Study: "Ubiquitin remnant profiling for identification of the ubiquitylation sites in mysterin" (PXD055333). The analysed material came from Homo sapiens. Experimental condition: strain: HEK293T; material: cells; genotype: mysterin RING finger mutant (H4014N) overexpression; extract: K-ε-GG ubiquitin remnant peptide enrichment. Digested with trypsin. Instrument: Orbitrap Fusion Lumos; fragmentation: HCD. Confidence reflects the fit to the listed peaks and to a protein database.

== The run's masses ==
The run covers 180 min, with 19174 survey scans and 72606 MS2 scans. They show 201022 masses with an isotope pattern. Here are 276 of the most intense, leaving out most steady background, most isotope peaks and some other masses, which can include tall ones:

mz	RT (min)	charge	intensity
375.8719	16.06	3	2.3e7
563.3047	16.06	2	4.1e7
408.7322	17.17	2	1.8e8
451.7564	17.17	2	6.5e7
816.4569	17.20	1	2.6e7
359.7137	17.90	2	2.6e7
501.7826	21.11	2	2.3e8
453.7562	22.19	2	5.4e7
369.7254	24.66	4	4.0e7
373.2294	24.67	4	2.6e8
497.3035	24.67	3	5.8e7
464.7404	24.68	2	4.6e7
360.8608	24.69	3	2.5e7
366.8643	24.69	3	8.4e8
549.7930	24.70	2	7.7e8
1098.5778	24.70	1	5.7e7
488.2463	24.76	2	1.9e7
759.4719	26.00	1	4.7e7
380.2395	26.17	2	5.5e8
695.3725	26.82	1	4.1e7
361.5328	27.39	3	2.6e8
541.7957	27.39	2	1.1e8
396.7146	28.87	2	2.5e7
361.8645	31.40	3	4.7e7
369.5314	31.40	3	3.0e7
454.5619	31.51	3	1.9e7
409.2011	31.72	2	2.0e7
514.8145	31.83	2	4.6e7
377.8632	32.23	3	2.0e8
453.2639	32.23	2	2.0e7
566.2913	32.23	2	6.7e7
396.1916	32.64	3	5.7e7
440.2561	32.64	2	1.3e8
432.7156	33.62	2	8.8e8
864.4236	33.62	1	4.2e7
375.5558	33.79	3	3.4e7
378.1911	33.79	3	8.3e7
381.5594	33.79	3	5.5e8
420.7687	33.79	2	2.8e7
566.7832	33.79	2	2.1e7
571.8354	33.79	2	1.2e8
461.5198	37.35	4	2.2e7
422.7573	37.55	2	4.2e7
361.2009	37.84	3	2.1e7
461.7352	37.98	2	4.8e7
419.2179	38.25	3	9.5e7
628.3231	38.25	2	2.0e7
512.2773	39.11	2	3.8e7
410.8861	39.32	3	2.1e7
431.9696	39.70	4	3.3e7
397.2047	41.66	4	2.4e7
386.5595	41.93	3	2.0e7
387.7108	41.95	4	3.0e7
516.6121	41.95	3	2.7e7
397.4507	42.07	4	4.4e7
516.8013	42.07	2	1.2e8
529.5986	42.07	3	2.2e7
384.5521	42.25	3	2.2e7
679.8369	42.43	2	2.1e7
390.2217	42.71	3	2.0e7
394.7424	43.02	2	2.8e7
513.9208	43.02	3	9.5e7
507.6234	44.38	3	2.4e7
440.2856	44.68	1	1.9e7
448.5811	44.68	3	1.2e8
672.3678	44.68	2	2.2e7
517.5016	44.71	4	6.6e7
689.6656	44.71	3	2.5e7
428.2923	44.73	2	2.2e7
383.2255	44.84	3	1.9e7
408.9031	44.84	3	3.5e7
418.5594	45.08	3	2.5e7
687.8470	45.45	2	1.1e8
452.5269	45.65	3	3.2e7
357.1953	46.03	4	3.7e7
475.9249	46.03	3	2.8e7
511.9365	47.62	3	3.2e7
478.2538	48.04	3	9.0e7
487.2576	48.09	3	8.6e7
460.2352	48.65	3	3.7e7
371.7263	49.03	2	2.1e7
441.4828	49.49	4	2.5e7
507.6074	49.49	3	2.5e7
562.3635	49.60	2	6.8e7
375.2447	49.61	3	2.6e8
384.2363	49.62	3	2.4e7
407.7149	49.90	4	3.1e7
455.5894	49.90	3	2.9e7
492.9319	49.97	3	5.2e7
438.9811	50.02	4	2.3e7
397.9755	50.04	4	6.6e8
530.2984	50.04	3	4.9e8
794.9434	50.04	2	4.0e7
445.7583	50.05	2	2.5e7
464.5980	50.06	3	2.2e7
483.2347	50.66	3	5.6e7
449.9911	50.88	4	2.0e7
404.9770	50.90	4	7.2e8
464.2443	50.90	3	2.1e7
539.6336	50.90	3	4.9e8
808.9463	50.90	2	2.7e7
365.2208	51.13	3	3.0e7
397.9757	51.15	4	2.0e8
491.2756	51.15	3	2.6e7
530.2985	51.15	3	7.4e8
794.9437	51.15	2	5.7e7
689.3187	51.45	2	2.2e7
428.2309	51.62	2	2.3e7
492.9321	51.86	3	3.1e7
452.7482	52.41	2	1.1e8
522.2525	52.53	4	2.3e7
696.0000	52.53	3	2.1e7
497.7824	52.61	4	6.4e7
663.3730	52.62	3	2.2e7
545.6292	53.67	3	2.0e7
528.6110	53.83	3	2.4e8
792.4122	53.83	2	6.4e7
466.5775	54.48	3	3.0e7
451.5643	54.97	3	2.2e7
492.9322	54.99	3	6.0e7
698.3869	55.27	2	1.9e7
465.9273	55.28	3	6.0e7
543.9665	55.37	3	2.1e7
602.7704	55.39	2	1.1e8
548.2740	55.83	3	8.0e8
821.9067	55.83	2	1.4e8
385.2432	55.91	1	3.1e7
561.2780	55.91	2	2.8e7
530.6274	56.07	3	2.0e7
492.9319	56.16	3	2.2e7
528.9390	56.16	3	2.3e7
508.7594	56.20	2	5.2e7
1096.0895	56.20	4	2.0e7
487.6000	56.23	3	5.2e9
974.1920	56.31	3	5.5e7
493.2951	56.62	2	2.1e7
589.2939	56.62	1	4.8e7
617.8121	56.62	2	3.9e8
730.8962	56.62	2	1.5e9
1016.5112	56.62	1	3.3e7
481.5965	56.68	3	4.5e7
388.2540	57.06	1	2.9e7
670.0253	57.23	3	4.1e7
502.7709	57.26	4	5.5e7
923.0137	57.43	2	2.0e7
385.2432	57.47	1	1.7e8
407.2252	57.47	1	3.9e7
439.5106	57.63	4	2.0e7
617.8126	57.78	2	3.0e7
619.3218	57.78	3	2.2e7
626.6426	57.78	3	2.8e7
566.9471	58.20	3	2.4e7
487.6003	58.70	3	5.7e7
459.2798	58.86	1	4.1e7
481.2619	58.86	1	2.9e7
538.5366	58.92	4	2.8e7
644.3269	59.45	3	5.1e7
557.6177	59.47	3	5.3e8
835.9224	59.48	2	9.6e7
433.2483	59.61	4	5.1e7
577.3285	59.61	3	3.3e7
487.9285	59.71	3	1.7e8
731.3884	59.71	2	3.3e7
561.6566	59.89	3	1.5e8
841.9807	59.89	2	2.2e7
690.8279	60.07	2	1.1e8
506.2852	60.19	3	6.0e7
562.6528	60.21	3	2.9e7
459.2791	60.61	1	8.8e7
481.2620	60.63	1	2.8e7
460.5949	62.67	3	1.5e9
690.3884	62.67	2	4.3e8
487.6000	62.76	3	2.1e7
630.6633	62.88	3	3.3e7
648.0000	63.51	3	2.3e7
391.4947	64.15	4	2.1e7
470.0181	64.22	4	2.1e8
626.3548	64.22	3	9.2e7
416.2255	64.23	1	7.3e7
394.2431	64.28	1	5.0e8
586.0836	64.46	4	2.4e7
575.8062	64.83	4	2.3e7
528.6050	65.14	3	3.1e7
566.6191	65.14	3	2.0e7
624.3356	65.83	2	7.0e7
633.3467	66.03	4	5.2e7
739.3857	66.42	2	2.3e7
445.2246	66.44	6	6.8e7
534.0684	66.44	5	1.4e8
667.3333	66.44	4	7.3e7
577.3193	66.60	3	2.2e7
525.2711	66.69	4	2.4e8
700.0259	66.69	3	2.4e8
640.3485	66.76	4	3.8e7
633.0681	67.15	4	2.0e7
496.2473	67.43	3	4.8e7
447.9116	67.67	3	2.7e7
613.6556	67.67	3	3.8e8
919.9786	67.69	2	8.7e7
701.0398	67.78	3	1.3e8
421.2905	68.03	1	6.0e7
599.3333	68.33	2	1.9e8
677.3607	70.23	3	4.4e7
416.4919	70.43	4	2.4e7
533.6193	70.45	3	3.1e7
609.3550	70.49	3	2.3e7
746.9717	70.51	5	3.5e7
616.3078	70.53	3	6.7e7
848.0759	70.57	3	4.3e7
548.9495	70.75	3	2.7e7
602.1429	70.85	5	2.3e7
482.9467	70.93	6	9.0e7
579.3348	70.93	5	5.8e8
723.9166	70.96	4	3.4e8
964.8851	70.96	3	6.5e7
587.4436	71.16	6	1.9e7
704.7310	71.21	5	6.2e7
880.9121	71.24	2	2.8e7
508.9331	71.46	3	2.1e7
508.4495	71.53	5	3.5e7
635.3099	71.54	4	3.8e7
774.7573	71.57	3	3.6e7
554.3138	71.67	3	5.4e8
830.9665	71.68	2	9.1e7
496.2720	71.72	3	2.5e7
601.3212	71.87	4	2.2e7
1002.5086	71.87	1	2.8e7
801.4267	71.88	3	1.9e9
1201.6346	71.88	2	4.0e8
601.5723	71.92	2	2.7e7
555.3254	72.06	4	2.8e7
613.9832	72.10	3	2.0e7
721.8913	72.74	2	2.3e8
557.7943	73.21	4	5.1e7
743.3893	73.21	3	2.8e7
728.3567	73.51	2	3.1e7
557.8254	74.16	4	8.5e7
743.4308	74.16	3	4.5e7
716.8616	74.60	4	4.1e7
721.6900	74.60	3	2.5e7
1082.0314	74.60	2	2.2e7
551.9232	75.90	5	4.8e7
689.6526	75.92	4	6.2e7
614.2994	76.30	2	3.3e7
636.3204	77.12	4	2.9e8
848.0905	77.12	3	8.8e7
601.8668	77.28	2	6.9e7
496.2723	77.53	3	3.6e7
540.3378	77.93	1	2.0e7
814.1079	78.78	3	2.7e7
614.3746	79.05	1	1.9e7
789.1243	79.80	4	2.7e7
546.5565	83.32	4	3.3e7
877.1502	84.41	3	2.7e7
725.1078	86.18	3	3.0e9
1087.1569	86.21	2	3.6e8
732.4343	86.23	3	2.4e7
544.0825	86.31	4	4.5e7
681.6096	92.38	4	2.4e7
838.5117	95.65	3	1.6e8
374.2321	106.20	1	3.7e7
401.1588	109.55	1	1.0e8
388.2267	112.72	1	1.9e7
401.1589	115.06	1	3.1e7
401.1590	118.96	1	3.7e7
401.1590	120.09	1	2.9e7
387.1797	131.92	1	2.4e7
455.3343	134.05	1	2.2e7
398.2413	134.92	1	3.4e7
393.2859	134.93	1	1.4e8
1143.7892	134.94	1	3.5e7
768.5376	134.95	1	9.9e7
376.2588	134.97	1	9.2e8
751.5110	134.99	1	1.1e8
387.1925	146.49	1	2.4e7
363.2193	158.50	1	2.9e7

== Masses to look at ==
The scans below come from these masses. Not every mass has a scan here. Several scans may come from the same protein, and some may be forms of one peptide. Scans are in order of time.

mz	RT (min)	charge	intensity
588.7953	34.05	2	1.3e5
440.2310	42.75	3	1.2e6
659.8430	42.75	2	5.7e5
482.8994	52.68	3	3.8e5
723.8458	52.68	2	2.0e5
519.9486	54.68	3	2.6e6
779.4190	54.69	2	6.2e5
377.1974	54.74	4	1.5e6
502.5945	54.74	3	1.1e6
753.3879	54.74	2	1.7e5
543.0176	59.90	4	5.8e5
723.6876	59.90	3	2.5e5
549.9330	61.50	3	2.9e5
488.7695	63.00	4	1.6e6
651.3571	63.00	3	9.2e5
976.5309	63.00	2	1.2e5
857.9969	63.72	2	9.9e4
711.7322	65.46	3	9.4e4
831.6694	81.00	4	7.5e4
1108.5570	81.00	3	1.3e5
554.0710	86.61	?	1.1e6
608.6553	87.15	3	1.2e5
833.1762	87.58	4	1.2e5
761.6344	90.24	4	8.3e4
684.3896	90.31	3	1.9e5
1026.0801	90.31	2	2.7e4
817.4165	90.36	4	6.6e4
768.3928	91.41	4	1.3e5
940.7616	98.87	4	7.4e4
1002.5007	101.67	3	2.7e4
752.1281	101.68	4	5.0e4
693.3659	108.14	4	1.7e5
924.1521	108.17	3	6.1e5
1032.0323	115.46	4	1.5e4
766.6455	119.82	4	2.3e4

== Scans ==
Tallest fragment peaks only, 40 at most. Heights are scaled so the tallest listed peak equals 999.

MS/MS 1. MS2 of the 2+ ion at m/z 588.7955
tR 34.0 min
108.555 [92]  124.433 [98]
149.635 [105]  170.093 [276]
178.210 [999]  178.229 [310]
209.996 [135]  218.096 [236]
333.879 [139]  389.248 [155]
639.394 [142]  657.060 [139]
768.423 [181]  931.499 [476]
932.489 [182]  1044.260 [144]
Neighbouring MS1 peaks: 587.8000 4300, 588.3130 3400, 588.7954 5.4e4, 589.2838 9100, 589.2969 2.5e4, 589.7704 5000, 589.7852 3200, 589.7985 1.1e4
Rank 1: NMYELHK(gg)K
Confidence: leaning, 70%
Competing matches: NMYELHKK(gg) (doubtful, 25%)
Too few site-determining ions to place the modification firmly.
Peak identities (first sequence):
ion	m/z
a2	218.10
y2	389.25
y4	639.39
y5	768.42
y6	931.50

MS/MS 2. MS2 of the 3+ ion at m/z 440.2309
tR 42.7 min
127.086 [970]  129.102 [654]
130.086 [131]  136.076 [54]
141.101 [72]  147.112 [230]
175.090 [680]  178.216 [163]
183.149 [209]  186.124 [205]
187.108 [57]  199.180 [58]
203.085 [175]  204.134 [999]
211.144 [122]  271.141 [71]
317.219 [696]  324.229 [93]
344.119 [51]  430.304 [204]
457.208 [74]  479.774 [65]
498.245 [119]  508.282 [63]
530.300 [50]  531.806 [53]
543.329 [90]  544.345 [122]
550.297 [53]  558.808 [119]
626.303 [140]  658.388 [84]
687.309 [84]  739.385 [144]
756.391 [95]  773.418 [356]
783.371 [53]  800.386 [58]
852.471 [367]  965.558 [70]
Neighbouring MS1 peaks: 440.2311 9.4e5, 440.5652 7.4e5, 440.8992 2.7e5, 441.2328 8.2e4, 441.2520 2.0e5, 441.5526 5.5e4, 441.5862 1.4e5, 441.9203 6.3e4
Rank 1: AMTK(gg)DNNLLGK
Confidence: confident, 99%
Peak identities:
ion	m/z
y1-18	129.10
y1-17	130.09
y1	147.11
a2	175.09
y2-18	186.12
y2-17	187.11
b2	203.09
y2	204.13
y3	317.22
internal DNN	344.12
y4	430.30
internal DNNL	457.21
y8(2+)	508.28
y5	544.35
y9-17(2+)	550.30
y9(2+)	558.81
y6	658.39
y7-17	756.39
y7	773.42

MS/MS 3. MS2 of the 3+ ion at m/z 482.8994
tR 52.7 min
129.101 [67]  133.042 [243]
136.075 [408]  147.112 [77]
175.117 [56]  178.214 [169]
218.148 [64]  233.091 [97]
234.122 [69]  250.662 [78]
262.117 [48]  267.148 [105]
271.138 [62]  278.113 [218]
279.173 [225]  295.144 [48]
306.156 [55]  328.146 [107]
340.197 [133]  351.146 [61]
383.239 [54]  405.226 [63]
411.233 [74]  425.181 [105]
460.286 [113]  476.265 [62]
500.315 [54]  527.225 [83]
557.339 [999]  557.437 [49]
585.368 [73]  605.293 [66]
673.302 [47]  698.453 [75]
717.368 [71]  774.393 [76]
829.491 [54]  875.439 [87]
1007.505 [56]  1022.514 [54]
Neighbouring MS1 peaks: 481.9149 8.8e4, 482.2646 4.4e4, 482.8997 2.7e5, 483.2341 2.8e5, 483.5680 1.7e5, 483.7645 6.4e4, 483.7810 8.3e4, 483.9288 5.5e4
Rank 1: YNFFTGC(cam)PK(gg)AK
Confidence: confident, 99%
Peak identities:
ion	m/z
y1-18	129.10
immonium C(cam)	133.04
immonium Y	136.08
y1	147.11
y2	218.15
internal NF-28	234.12
internal NF	262.12
internal FF-28	267.15
b2	278.11
y4(2+)	279.17
internal FF	295.14
internal PK(gg)	340.20
internal PK(gg)A	411.23
b3	425.18
y3	460.29
y4	557.34
b5	673.30
y5	717.37
y6	774.39
y7	875.44
y8	1022.51

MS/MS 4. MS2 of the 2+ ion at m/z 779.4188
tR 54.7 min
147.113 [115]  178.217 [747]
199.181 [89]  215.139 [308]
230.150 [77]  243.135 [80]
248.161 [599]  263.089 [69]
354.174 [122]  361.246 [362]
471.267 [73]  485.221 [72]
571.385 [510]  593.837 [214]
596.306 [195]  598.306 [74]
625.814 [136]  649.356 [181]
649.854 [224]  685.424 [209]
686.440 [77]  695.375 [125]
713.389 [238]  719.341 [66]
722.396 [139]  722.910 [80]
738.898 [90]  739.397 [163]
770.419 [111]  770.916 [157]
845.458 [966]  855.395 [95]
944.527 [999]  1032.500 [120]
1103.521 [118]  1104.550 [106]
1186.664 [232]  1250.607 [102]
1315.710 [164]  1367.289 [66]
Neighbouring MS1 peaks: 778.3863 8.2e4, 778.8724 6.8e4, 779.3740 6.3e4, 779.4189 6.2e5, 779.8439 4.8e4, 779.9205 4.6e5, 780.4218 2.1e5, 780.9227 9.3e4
Rank 1: ELEK(gg)VC(cam)NPIITK
Confidence: confident, 99%
Peak identities:
ion	m/z
y1	147.11
a2	215.14
y2-18	230.15
b2	243.14
y2	248.16
y3	361.25
internal C(cam)NPI	485.22
y5	571.39
y9(2+)	593.84
b4-18	596.31
y10-18(2+)	649.36
y10-18(2+) M+1	649.85
y6	685.42
b5-18	695.38
b5	713.39
precursor-18(2+)	770.42
precursor-17(2+)	770.92
y7	845.46
y8	944.53
y9	1186.66
y10	1315.71

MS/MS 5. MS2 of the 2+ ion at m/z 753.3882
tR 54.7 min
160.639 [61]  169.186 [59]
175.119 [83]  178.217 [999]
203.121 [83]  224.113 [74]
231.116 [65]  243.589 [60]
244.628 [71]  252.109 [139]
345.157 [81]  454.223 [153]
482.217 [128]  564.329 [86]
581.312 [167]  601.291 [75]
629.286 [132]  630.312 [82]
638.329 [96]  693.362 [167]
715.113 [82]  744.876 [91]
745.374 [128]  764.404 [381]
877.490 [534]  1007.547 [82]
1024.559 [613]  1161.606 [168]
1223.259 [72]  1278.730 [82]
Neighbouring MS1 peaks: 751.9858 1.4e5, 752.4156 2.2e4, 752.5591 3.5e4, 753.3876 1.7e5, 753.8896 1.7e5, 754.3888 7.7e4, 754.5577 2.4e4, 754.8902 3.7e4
Rank 1: MVNHFIAEFK(gg)R
Confidence: confident, 99%
Peak identities:
ion	m/z
y1	175.12
a2	203.12
internal NH-28	224.11
b2	231.12
internal NH	252.11
b3	345.16
a4	454.22
b4	482.22
y3	564.33
y8(2+)	581.31
a5	601.29
b5	629.29
y9(2+)	638.33
y4	693.36
precursor-17(2+)	744.88
precursor-17(2+) M+1	745.37
y5	764.40
y6	877.49
y7	1024.56
y8	1161.61

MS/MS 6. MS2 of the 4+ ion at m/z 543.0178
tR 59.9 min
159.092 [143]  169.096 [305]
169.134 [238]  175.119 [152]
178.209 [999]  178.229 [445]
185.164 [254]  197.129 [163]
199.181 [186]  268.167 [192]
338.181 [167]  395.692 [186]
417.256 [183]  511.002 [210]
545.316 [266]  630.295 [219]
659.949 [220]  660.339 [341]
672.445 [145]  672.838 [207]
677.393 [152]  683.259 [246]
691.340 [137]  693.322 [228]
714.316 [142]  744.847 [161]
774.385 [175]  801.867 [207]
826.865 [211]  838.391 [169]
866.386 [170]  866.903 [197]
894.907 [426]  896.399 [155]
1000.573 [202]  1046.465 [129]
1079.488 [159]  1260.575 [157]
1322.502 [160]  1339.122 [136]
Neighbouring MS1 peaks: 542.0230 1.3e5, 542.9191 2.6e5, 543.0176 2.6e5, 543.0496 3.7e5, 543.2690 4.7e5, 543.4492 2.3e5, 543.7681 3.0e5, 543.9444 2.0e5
Rank 1: APVIWDNIHANDYDQK(gg)R
Confidence: confident, 99%
Peak identities:
ion	m/z
immonium W	159.09
b2	169.10
y1	175.12
b3	268.17
y2	417.26
y3	545.32
y4	660.34
y12(2+)	801.87
y13(2+)	894.91
y9	1260.58

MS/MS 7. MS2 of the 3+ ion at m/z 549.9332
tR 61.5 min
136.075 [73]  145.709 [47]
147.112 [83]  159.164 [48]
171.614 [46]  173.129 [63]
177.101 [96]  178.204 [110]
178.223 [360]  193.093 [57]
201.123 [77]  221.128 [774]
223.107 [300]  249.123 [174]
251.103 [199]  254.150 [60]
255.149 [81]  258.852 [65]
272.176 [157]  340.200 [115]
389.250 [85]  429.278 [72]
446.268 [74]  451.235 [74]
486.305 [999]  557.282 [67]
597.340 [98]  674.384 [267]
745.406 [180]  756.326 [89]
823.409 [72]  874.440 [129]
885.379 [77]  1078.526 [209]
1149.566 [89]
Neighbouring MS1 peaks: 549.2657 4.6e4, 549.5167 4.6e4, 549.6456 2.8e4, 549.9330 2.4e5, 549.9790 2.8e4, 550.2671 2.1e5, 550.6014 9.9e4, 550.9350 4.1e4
Rank 1: TFSYAGFEMQPK(gg)K
Confidence: confident, 98%
Peak identities:
ion	m/z
immonium Y	136.08
y1	147.11
a2	221.13
internal SY-28	223.11
b2	249.12
internal SY	251.10
internal PK(gg)	340.20
y2	389.25
y3	486.31
y4-17	597.34
y5	745.41
b7-18	756.33
y6	874.44
b8-18	885.38
y8	1078.53
y9	1149.57

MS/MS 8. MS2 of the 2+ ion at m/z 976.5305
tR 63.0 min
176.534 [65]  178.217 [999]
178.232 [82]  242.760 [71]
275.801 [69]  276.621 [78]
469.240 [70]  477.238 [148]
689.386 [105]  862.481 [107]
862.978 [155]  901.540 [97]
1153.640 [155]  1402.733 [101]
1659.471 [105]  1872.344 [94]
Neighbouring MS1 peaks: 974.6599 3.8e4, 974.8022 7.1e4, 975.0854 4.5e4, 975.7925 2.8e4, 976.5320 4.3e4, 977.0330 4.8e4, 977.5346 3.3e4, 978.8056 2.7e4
Rank 1: LDK(gg)SQIHDIVLVGGSTR
Confidence: fairly confident, 90%
Peak identities:
ion	m/z
y5	477.24
y7	689.39
y15(2+)	862.48
y15(2+) M+1	862.98
y9	901.54
y11	1153.64

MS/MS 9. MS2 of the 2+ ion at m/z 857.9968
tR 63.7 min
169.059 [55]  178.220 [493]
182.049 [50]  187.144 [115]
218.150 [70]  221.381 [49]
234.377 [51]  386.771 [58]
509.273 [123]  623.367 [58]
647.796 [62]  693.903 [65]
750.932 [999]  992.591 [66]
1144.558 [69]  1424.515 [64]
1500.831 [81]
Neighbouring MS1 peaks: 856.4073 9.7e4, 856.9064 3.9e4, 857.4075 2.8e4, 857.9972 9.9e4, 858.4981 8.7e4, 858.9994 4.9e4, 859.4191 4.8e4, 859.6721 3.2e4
Rank 1: TIPGK(gg)QQLLIGAYAK
Confidence: tentative, 60%
Peak identities:
ion	m/z
a2	187.14
y2	218.15
y5	509.27
b11-18(2+)	623.37
y12-17(2+)	693.90
y13(2+)	750.93
y13	1500.83

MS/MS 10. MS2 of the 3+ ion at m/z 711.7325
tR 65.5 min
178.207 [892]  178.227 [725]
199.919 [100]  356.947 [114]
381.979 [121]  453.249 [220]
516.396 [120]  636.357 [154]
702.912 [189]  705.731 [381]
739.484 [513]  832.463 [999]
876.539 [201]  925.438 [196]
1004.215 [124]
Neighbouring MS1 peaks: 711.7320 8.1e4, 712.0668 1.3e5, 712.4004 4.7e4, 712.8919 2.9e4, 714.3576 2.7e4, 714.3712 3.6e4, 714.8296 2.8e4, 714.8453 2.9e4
Rank 1: QVK(gg)PYVEEGLHPQIIIR
Confidence: tentative, 60%
Peak identities:
ion	m/z
b3-17	453.25
precursor-18(3+)	705.73
y6	739.48
y14(2+)	832.46
y7	876.54

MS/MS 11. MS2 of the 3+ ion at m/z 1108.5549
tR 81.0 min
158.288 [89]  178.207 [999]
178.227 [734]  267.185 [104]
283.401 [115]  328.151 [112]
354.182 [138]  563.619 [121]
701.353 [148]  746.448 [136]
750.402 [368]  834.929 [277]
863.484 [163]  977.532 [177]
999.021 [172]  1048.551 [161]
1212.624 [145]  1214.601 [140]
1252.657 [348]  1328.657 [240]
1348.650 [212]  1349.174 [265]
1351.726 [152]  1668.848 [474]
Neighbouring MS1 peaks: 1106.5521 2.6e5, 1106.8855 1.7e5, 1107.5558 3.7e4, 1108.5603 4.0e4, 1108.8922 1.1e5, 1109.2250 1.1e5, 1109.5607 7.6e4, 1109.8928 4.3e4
Rank 1: (ac)-SK(gg)QQPTQFINPETPGYVGFANLPNQVHR
Confidence: fairly confident, 90%
Peak identities:
ion	m/z
internal PET	328.15
b2-18	354.18
y6	750.40
y15(2+)	834.93
y7	863.48
y8	977.53
y9	1048.55
b9	1214.60
y11	1252.66
b10	1328.66
y12	1351.73
y15	1668.85

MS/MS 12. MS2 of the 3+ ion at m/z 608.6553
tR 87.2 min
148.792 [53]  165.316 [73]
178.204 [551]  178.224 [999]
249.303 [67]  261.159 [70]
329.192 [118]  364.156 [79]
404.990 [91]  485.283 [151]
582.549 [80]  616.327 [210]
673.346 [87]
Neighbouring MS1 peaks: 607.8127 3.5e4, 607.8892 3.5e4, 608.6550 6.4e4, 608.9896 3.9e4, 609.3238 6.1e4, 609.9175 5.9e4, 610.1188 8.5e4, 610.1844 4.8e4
Rank 1: MSIK(gg)AYVSTLMGVPGR
Confidence: tentative, 60%
Peak identities:
ion	m/z
y3	329.19
y5	485.28
y6	616.33

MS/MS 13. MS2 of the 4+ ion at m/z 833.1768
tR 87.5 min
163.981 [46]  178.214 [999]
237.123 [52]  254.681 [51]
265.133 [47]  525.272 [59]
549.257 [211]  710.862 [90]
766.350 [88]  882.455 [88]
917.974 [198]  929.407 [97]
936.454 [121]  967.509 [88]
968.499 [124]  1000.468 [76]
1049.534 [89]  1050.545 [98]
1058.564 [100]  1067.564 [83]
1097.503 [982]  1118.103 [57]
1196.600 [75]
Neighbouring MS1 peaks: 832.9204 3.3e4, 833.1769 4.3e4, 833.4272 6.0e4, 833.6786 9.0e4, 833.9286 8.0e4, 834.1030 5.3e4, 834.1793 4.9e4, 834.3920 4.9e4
Rank 1: MKEIAEAYLGK(gg)TVTNAVVTVPAYFNDSQR
Confidence: fairly confident, 90%
Peak identities:
ion	m/z
b9(2+)	525.27
y9(2+)	549.26
y6	766.35
b15(2+)	882.46
b16(2+)	917.97
y7	929.41
b8	936.45
b17(2+)	967.51
b9	1049.53
b9 M+1	1050.55
b19-18(2+)	1058.56
b19(2+)	1067.56
y9	1097.50

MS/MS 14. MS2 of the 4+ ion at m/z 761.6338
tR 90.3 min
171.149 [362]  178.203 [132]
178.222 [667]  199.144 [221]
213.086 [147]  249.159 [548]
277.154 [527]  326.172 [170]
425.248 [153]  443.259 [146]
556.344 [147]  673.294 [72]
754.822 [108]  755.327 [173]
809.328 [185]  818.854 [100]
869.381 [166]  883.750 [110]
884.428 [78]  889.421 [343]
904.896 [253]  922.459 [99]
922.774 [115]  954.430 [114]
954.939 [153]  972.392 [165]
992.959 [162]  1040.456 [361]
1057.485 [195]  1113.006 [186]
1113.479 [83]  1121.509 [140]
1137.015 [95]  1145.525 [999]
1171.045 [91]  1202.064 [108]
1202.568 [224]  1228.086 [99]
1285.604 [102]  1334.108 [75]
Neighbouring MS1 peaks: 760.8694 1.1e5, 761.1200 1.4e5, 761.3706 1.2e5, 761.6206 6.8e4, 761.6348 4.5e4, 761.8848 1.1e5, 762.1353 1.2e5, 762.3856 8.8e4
Rank 1: VVLSK(gg)LPIGDVATQYFADRDMFC(cam)AGR
Confidence: fairly confident, 90%
Peak identities:
ion	m/z
a2	171.15
b2	199.14
internal LSK(gg)-18	425.25
internal LSK(gg)	443.26
internal LSK(gg)L	556.34
y11(2+)	673.29
y12(2+)	754.82
y12(2+) M+1	755.33
y13(2+)	818.85
y14(2+)	869.38
y15(2+)	904.90
y16(2+)	954.43
y16(2+) M+1	954.94
y18(2+)	1040.46
y20-17(2+)	1137.02
y20(2+)	1145.53
y21(2+)	1202.06
y21(2+) M+1	1202.57

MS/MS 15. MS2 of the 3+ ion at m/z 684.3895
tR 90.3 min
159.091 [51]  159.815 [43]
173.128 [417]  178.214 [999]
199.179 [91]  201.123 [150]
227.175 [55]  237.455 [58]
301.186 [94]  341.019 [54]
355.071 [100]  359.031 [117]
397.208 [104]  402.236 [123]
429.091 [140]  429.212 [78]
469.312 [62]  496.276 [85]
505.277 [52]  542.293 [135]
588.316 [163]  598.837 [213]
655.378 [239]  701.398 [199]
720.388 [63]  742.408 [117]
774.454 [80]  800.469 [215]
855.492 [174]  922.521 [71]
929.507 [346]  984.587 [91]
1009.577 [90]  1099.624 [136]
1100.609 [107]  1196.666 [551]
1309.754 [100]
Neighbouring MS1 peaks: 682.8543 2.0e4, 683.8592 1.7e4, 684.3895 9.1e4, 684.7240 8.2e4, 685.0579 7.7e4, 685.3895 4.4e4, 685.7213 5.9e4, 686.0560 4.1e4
Rank 1: TVGEK(gg)LLPGIEVLWTGPK
Confidence: confident, 99%
Peak identities:
ion	m/z
immonium W	159.09
a2	173.13
internal LL-28	199.18
b2	201.12
internal LL	227.18
y3	301.19
internal PGIE	397.21
y4	402.24
internal GEK(gg)	429.21
internal K(gg)LL	469.31
b9-18(2+)	496.28
internal GEK(gg)L	542.29
y5	588.32
y11(2+)	598.84
y12(2+)	655.38
y6	701.40
b6	742.41
y7	800.47
b7	855.49
y8	929.51
b9	1009.58
y10	1099.62
y11	1196.67
y12	1309.75

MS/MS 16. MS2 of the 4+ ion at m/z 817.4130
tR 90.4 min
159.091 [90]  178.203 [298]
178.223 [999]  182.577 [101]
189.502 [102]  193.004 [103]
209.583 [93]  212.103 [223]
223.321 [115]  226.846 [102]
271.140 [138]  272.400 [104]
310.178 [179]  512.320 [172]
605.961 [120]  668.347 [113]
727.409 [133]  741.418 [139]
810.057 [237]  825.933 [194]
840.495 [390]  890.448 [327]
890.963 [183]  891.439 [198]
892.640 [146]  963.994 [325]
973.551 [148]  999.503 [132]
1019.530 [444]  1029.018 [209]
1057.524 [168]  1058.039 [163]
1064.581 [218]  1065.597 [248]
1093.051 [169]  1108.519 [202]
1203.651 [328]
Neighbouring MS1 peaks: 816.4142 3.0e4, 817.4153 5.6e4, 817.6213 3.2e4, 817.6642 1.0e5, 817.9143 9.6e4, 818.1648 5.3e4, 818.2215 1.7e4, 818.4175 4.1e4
Rank 1: LK(gg)GVLTNPNC(cam)EFEANYVAIHTLATWYK
Confidence: fairly confident, 90%
Peak identities:
ion	m/z
immonium W	159.09
y2	310.18
b4	512.32
y5	668.35
y14(2+)	825.93
b7	840.50
y15(2+)	890.45
y16(2+)	963.99
y8	1019.53
y18(2+)	1108.52
y10	1203.65

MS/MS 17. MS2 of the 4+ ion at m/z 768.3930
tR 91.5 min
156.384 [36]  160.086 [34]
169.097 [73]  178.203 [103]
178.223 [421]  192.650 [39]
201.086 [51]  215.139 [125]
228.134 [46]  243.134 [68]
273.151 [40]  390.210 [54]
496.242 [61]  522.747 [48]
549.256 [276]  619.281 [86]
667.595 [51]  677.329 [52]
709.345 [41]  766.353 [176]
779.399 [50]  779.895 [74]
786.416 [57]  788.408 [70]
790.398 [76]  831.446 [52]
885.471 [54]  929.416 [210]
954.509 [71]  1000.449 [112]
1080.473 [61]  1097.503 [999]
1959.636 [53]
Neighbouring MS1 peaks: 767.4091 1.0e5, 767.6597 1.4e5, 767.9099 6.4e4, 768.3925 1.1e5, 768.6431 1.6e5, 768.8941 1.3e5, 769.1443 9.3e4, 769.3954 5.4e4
Relative to scan 13, the neutral mass is about 259.14 Da lighter. Recurring here: that scan's y6, y7, y9 and y9(2+). Shifted by that mass, divided by the ion's charge: that scan's b9 to 790.40 (b7 here), b16(2+) to 788.41 (b14(2+) here).
Rank 1: EIAEAYLGK(gg)TVTNAVVTVPAYFNDSQR
Confidence: fairly confident, 90%
Peak identities:
ion	m/z
internal PA	169.10
internal AE	201.09
a2	215.14
b2	243.13
y3	390.21
b5-18	496.24
y9(2+)	549.26
y5	619.28
y6	766.35
b14-18(2+)	779.40
b14-17(2+)	779.90
b14(2+)	788.41
b7	790.40
y7	929.42
y8	1000.45
y9-17	1080.47
y9	1097.50

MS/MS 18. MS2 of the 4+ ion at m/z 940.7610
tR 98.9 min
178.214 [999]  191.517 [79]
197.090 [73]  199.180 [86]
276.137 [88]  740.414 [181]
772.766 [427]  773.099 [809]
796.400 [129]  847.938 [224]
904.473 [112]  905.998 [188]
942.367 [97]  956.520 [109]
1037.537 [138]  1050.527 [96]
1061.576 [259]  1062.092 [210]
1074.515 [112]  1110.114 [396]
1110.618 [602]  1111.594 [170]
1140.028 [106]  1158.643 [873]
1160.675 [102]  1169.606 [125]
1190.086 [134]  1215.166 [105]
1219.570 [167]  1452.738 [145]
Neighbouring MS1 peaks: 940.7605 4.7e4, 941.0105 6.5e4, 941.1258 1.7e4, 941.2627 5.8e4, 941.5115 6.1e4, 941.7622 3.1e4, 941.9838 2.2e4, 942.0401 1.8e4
Rank 1: LLPIDGANDLFFQPPPLTPTSK(gg)VYTIRPYFPK
Confidence: doubtful, 35%
Competing matches: LLPIDGANDLFFQPPPLTPTSKVYTIRPYFPK(gg) (doubtful, 25%)
Too few site-determining ions to place the modification firmly.
Peak identities (first sequence):
ion	m/z
a2	199.18
y18(3+)	740.41
y19(3+)	772.77
y19(3+) M+1	773.10
y14(2+)	906.00
y15(2+)	956.52
y17(2+)	1061.58
y18(2+)	1110.11
y18(2+) M+1	1110.62
y19(2+)	1158.64
b11	1169.61

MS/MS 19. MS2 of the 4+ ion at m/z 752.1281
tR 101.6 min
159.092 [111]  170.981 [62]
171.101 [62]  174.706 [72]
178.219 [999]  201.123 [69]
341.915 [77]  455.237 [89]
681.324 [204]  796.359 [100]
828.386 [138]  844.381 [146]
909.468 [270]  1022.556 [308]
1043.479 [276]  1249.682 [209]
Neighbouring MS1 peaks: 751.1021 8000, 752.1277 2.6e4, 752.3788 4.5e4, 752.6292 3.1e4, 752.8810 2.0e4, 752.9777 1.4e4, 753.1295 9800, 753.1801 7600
Rank 1: VHTVEDYQAIVDAEWNILYDK(gg)LEK
Confidence: fairly confident, 85%
Peak identities:
ion	m/z
immonium W	159.09
internal TV	201.12
y6(2+)	455.24
b6	681.32
b7	844.38
y6	909.47
y7	1022.56
b9	1043.48
y9	1249.68

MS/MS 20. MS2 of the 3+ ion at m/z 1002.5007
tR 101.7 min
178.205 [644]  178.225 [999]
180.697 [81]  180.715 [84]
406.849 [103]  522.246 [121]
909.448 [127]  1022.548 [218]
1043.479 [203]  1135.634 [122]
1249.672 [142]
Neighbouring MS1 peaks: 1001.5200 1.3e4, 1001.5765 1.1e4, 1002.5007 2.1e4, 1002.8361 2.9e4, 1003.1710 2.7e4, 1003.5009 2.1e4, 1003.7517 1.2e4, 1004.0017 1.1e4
Same neutral mass as scan 19, in a different charge state and at about the same time. The peaks in common include that scan's b9, y7 and y9.
Rank 1: VHTVEDYQAIVDAEWNILYDK(gg)LEK
Confidence: tentative, 55%
Competing matches: VHTVEDYQAIVDAEWNILYDKLEK(gg) (doubtful, 5%)
Too few site-determining ions to place the modification firmly.
Peak identities (first sequence):
ion	m/z
b9(2+)	522.25
y7	1022.55
b9	1043.48
y8	1135.63
y9	1249.67

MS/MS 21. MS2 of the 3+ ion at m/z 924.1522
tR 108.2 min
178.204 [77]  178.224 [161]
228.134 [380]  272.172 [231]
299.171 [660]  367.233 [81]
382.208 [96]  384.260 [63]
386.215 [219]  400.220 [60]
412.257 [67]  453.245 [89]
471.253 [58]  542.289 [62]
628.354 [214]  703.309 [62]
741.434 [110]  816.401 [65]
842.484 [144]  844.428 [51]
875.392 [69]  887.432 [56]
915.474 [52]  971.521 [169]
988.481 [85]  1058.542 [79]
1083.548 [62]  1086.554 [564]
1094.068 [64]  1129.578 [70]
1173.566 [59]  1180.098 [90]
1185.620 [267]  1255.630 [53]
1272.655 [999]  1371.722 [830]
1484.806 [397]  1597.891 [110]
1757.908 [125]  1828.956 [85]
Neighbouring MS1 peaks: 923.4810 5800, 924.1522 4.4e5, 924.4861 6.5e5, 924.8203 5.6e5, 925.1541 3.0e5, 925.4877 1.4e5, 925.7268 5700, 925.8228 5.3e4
Rank 1: INALTAASEAAC(cam)LIVSVDETIK(gg)NPR
Confidence: confident, 99%
Peak identities:
ion	m/z
b2	228.13
y2	272.17
b3	299.17
a4	384.26
y3	386.22
internal NALT	400.22
b4	412.26
y4	628.35
y5	741.43
y6	842.48
y7	971.52
y18(2+)	1058.54
y8	1086.55
y19(2+)	1094.07
y20(2+)	1129.58
b12	1173.57
y21(2+)	1180.10
y9	1185.62
y10-17	1255.63
y10	1272.66
y11	1371.72
y12	1484.81
y13	1597.89
y14	1757.91
y15	1828.96

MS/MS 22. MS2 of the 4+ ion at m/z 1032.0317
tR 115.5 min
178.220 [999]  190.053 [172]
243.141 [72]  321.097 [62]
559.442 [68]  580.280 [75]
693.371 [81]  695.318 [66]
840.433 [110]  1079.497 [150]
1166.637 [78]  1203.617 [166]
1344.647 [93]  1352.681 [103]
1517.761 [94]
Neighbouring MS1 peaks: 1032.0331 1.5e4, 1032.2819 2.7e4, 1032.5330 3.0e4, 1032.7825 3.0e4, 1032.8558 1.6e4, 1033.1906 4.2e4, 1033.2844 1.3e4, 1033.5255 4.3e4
Rank 1: (ac)-M(ox)MPTPVILLK(gg)EGTDSSQGIPQLVSNISAC(cam)QVIAEAVR
Confidence: tentative, 55%
Competing matches: (ac)-MM(ox)PTPVILLK(gg)EGTDSSQGIPQLVSNISAC(cam)QVIAEAVR (doubtful, 5%)
Too few site-determining ions to place the modification firmly.
Peak identities (first sequence):
ion	m/z
b1	190.05
b2	321.10
y11	1203.62
y14	1517.76
Likely co-fragmented peptide: DAAHLVNQDDPNVLEIWNLVFIQYNR, charge 3, m/z 1032.86; its peaks: y4 580.28, y5 693.37, y6 840.43, y9 1166.64

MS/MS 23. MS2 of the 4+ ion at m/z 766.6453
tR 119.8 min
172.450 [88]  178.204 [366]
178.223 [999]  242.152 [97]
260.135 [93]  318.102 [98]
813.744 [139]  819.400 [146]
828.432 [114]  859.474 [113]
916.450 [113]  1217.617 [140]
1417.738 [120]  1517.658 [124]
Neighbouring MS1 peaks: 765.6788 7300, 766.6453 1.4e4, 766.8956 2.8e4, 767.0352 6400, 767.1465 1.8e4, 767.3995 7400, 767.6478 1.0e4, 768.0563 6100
Rank 1: IQDALSTVLQYAEDVLSGK(gg)VSADNTVGR
Confidence: tentative, 60%
Peak identities:
ion	m/z
b2	242.15
y8	819.40
b8	828.43
y17(2+)	916.45
y11	1217.62
y13	1417.74

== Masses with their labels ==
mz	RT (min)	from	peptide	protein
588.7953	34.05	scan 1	NMYELHK(gg)K (site uncertain)	EIF3F
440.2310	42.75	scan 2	AMTK(gg)DNNLLGK	HSPA8 (or a close relative)
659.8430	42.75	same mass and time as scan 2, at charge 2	AMTK(gg)DNNLLGK	HSPA8 (or a close relative)
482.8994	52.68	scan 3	YNFFTGC(cam)PK(gg)AK	CCT7
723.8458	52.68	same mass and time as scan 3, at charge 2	YNFFTGC(cam)PK(gg)AK	CCT7
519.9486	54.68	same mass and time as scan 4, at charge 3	ELEK(gg)VC(cam)NPIITK	HSPA8
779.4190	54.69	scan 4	ELEK(gg)VC(cam)NPIITK	HSPA8
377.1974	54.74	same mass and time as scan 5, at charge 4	MVNHFIAEFK(gg)R	HSPA8
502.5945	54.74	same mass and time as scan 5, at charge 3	MVNHFIAEFK(gg)R	HSPA8
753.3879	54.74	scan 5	MVNHFIAEFK(gg)R	HSPA8
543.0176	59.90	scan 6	APVIWDNIHANDYDQK(gg)R	OGA
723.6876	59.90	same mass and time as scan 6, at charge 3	APVIWDNIHANDYDQK(gg)R	OGA
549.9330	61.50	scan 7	TFSYAGFEMQPK(gg)K	CCT7
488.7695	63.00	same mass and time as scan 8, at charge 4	LDK(gg)SQIHDIVLVGGSTR	HSPA8
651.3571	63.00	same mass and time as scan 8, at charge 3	LDK(gg)SQIHDIVLVGGSTR	HSPA8
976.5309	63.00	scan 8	LDK(gg)SQIHDIVLVGGSTR	HSPA8
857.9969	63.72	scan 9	TIPGK(gg)QQLLIGAYAK (uncertain)	CCT7, if the peptide is right
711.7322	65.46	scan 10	QVK(gg)PYVEEGLHPQIIIR (uncertain)	CCT7, if the peptide is right
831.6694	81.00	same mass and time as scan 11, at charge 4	(ac)-SK(gg)QQPTQFINPETPGYVGFANLPNQVHR	SEPTIN2
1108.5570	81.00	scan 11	(ac)-SK(gg)QQPTQFINPETPGYVGFANLPNQVHR	SEPTIN2
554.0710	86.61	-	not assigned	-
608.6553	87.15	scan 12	MSIK(gg)AYVSTLMGVPGR (uncertain)	EIF3F, if the peptide is right
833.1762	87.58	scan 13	MKEIAEAYLGK(gg)TVTNAVVTVPAYFNDSQR	HSPA8
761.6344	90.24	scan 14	VVLSK(gg)LPIGDVATQYFADRDMFC(cam)AGR	CCT7
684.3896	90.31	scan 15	TVGEK(gg)LLPGIEVLWTGPK	OGA
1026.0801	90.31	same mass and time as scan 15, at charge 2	TVGEK(gg)LLPGIEVLWTGPK	OGA
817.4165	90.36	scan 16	LK(gg)GVLTNPNC(cam)EFEANYVAIHTLATWYK	OGA
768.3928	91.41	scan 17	EIAEAYLGK(gg)TVTNAVVTVPAYFNDSQR	HSPA8
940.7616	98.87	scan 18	LLPIDGANDLFFQPPPLTPTSK(gg)VYTIRPYFPK (only a guess)	OGA, if the peptide is right
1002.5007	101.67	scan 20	VHTVEDYQAIVDAEWNILYDK(gg)LEK (uncertain)	CCT7, if the peptide is right
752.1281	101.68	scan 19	VHTVEDYQAIVDAEWNILYDK(gg)LEK	CCT7
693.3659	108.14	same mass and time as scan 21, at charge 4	INALTAASEAAC(cam)LIVSVDETIK(gg)NPR	CCT7
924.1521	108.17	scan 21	INALTAASEAAC(cam)LIVSVDETIK(gg)NPR	CCT7
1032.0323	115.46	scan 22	(ac)-M(ox)MPTPVILLK(gg)EGTDSSQGIPQLVSNISAC(cam)QVIAEAVR (uncertain)	CCT7, if the peptide is right
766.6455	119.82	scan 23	IQDALSTVLQYAEDVLSGK(gg)VSADNTVGR (uncertain)	EIF3F, if the peptide is right

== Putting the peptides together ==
- Scans 2, 4, 5, 8, 13 and 17: 6 peptides of Heat shock cognate 71 kDa protein (HSPA8, P11142). These scans cover residues 127-155, 237-247, 326-342, 448-458 and 598-609 of its 646 residues. 1 of the peptides could also come from a close relative.
- Scans 3, 7, 14, 19 and 21: 5 peptides of T-complex protein 1 subunit eta (CCT7, Q99832). These scans cover residues 219-231, 257-280, 288-313, 358-368 and 500-524 of its 543 residues. Scans 9, 10, 20 and 22 may belong here too.
- Scans 6, 15 and 16: 3 peptides of Protein O-GlcNAcase (OGA, O60502). These scans cover residues 236-253, 274-290 and 307-333 of its 916 residues. Scan 18 may belong here too.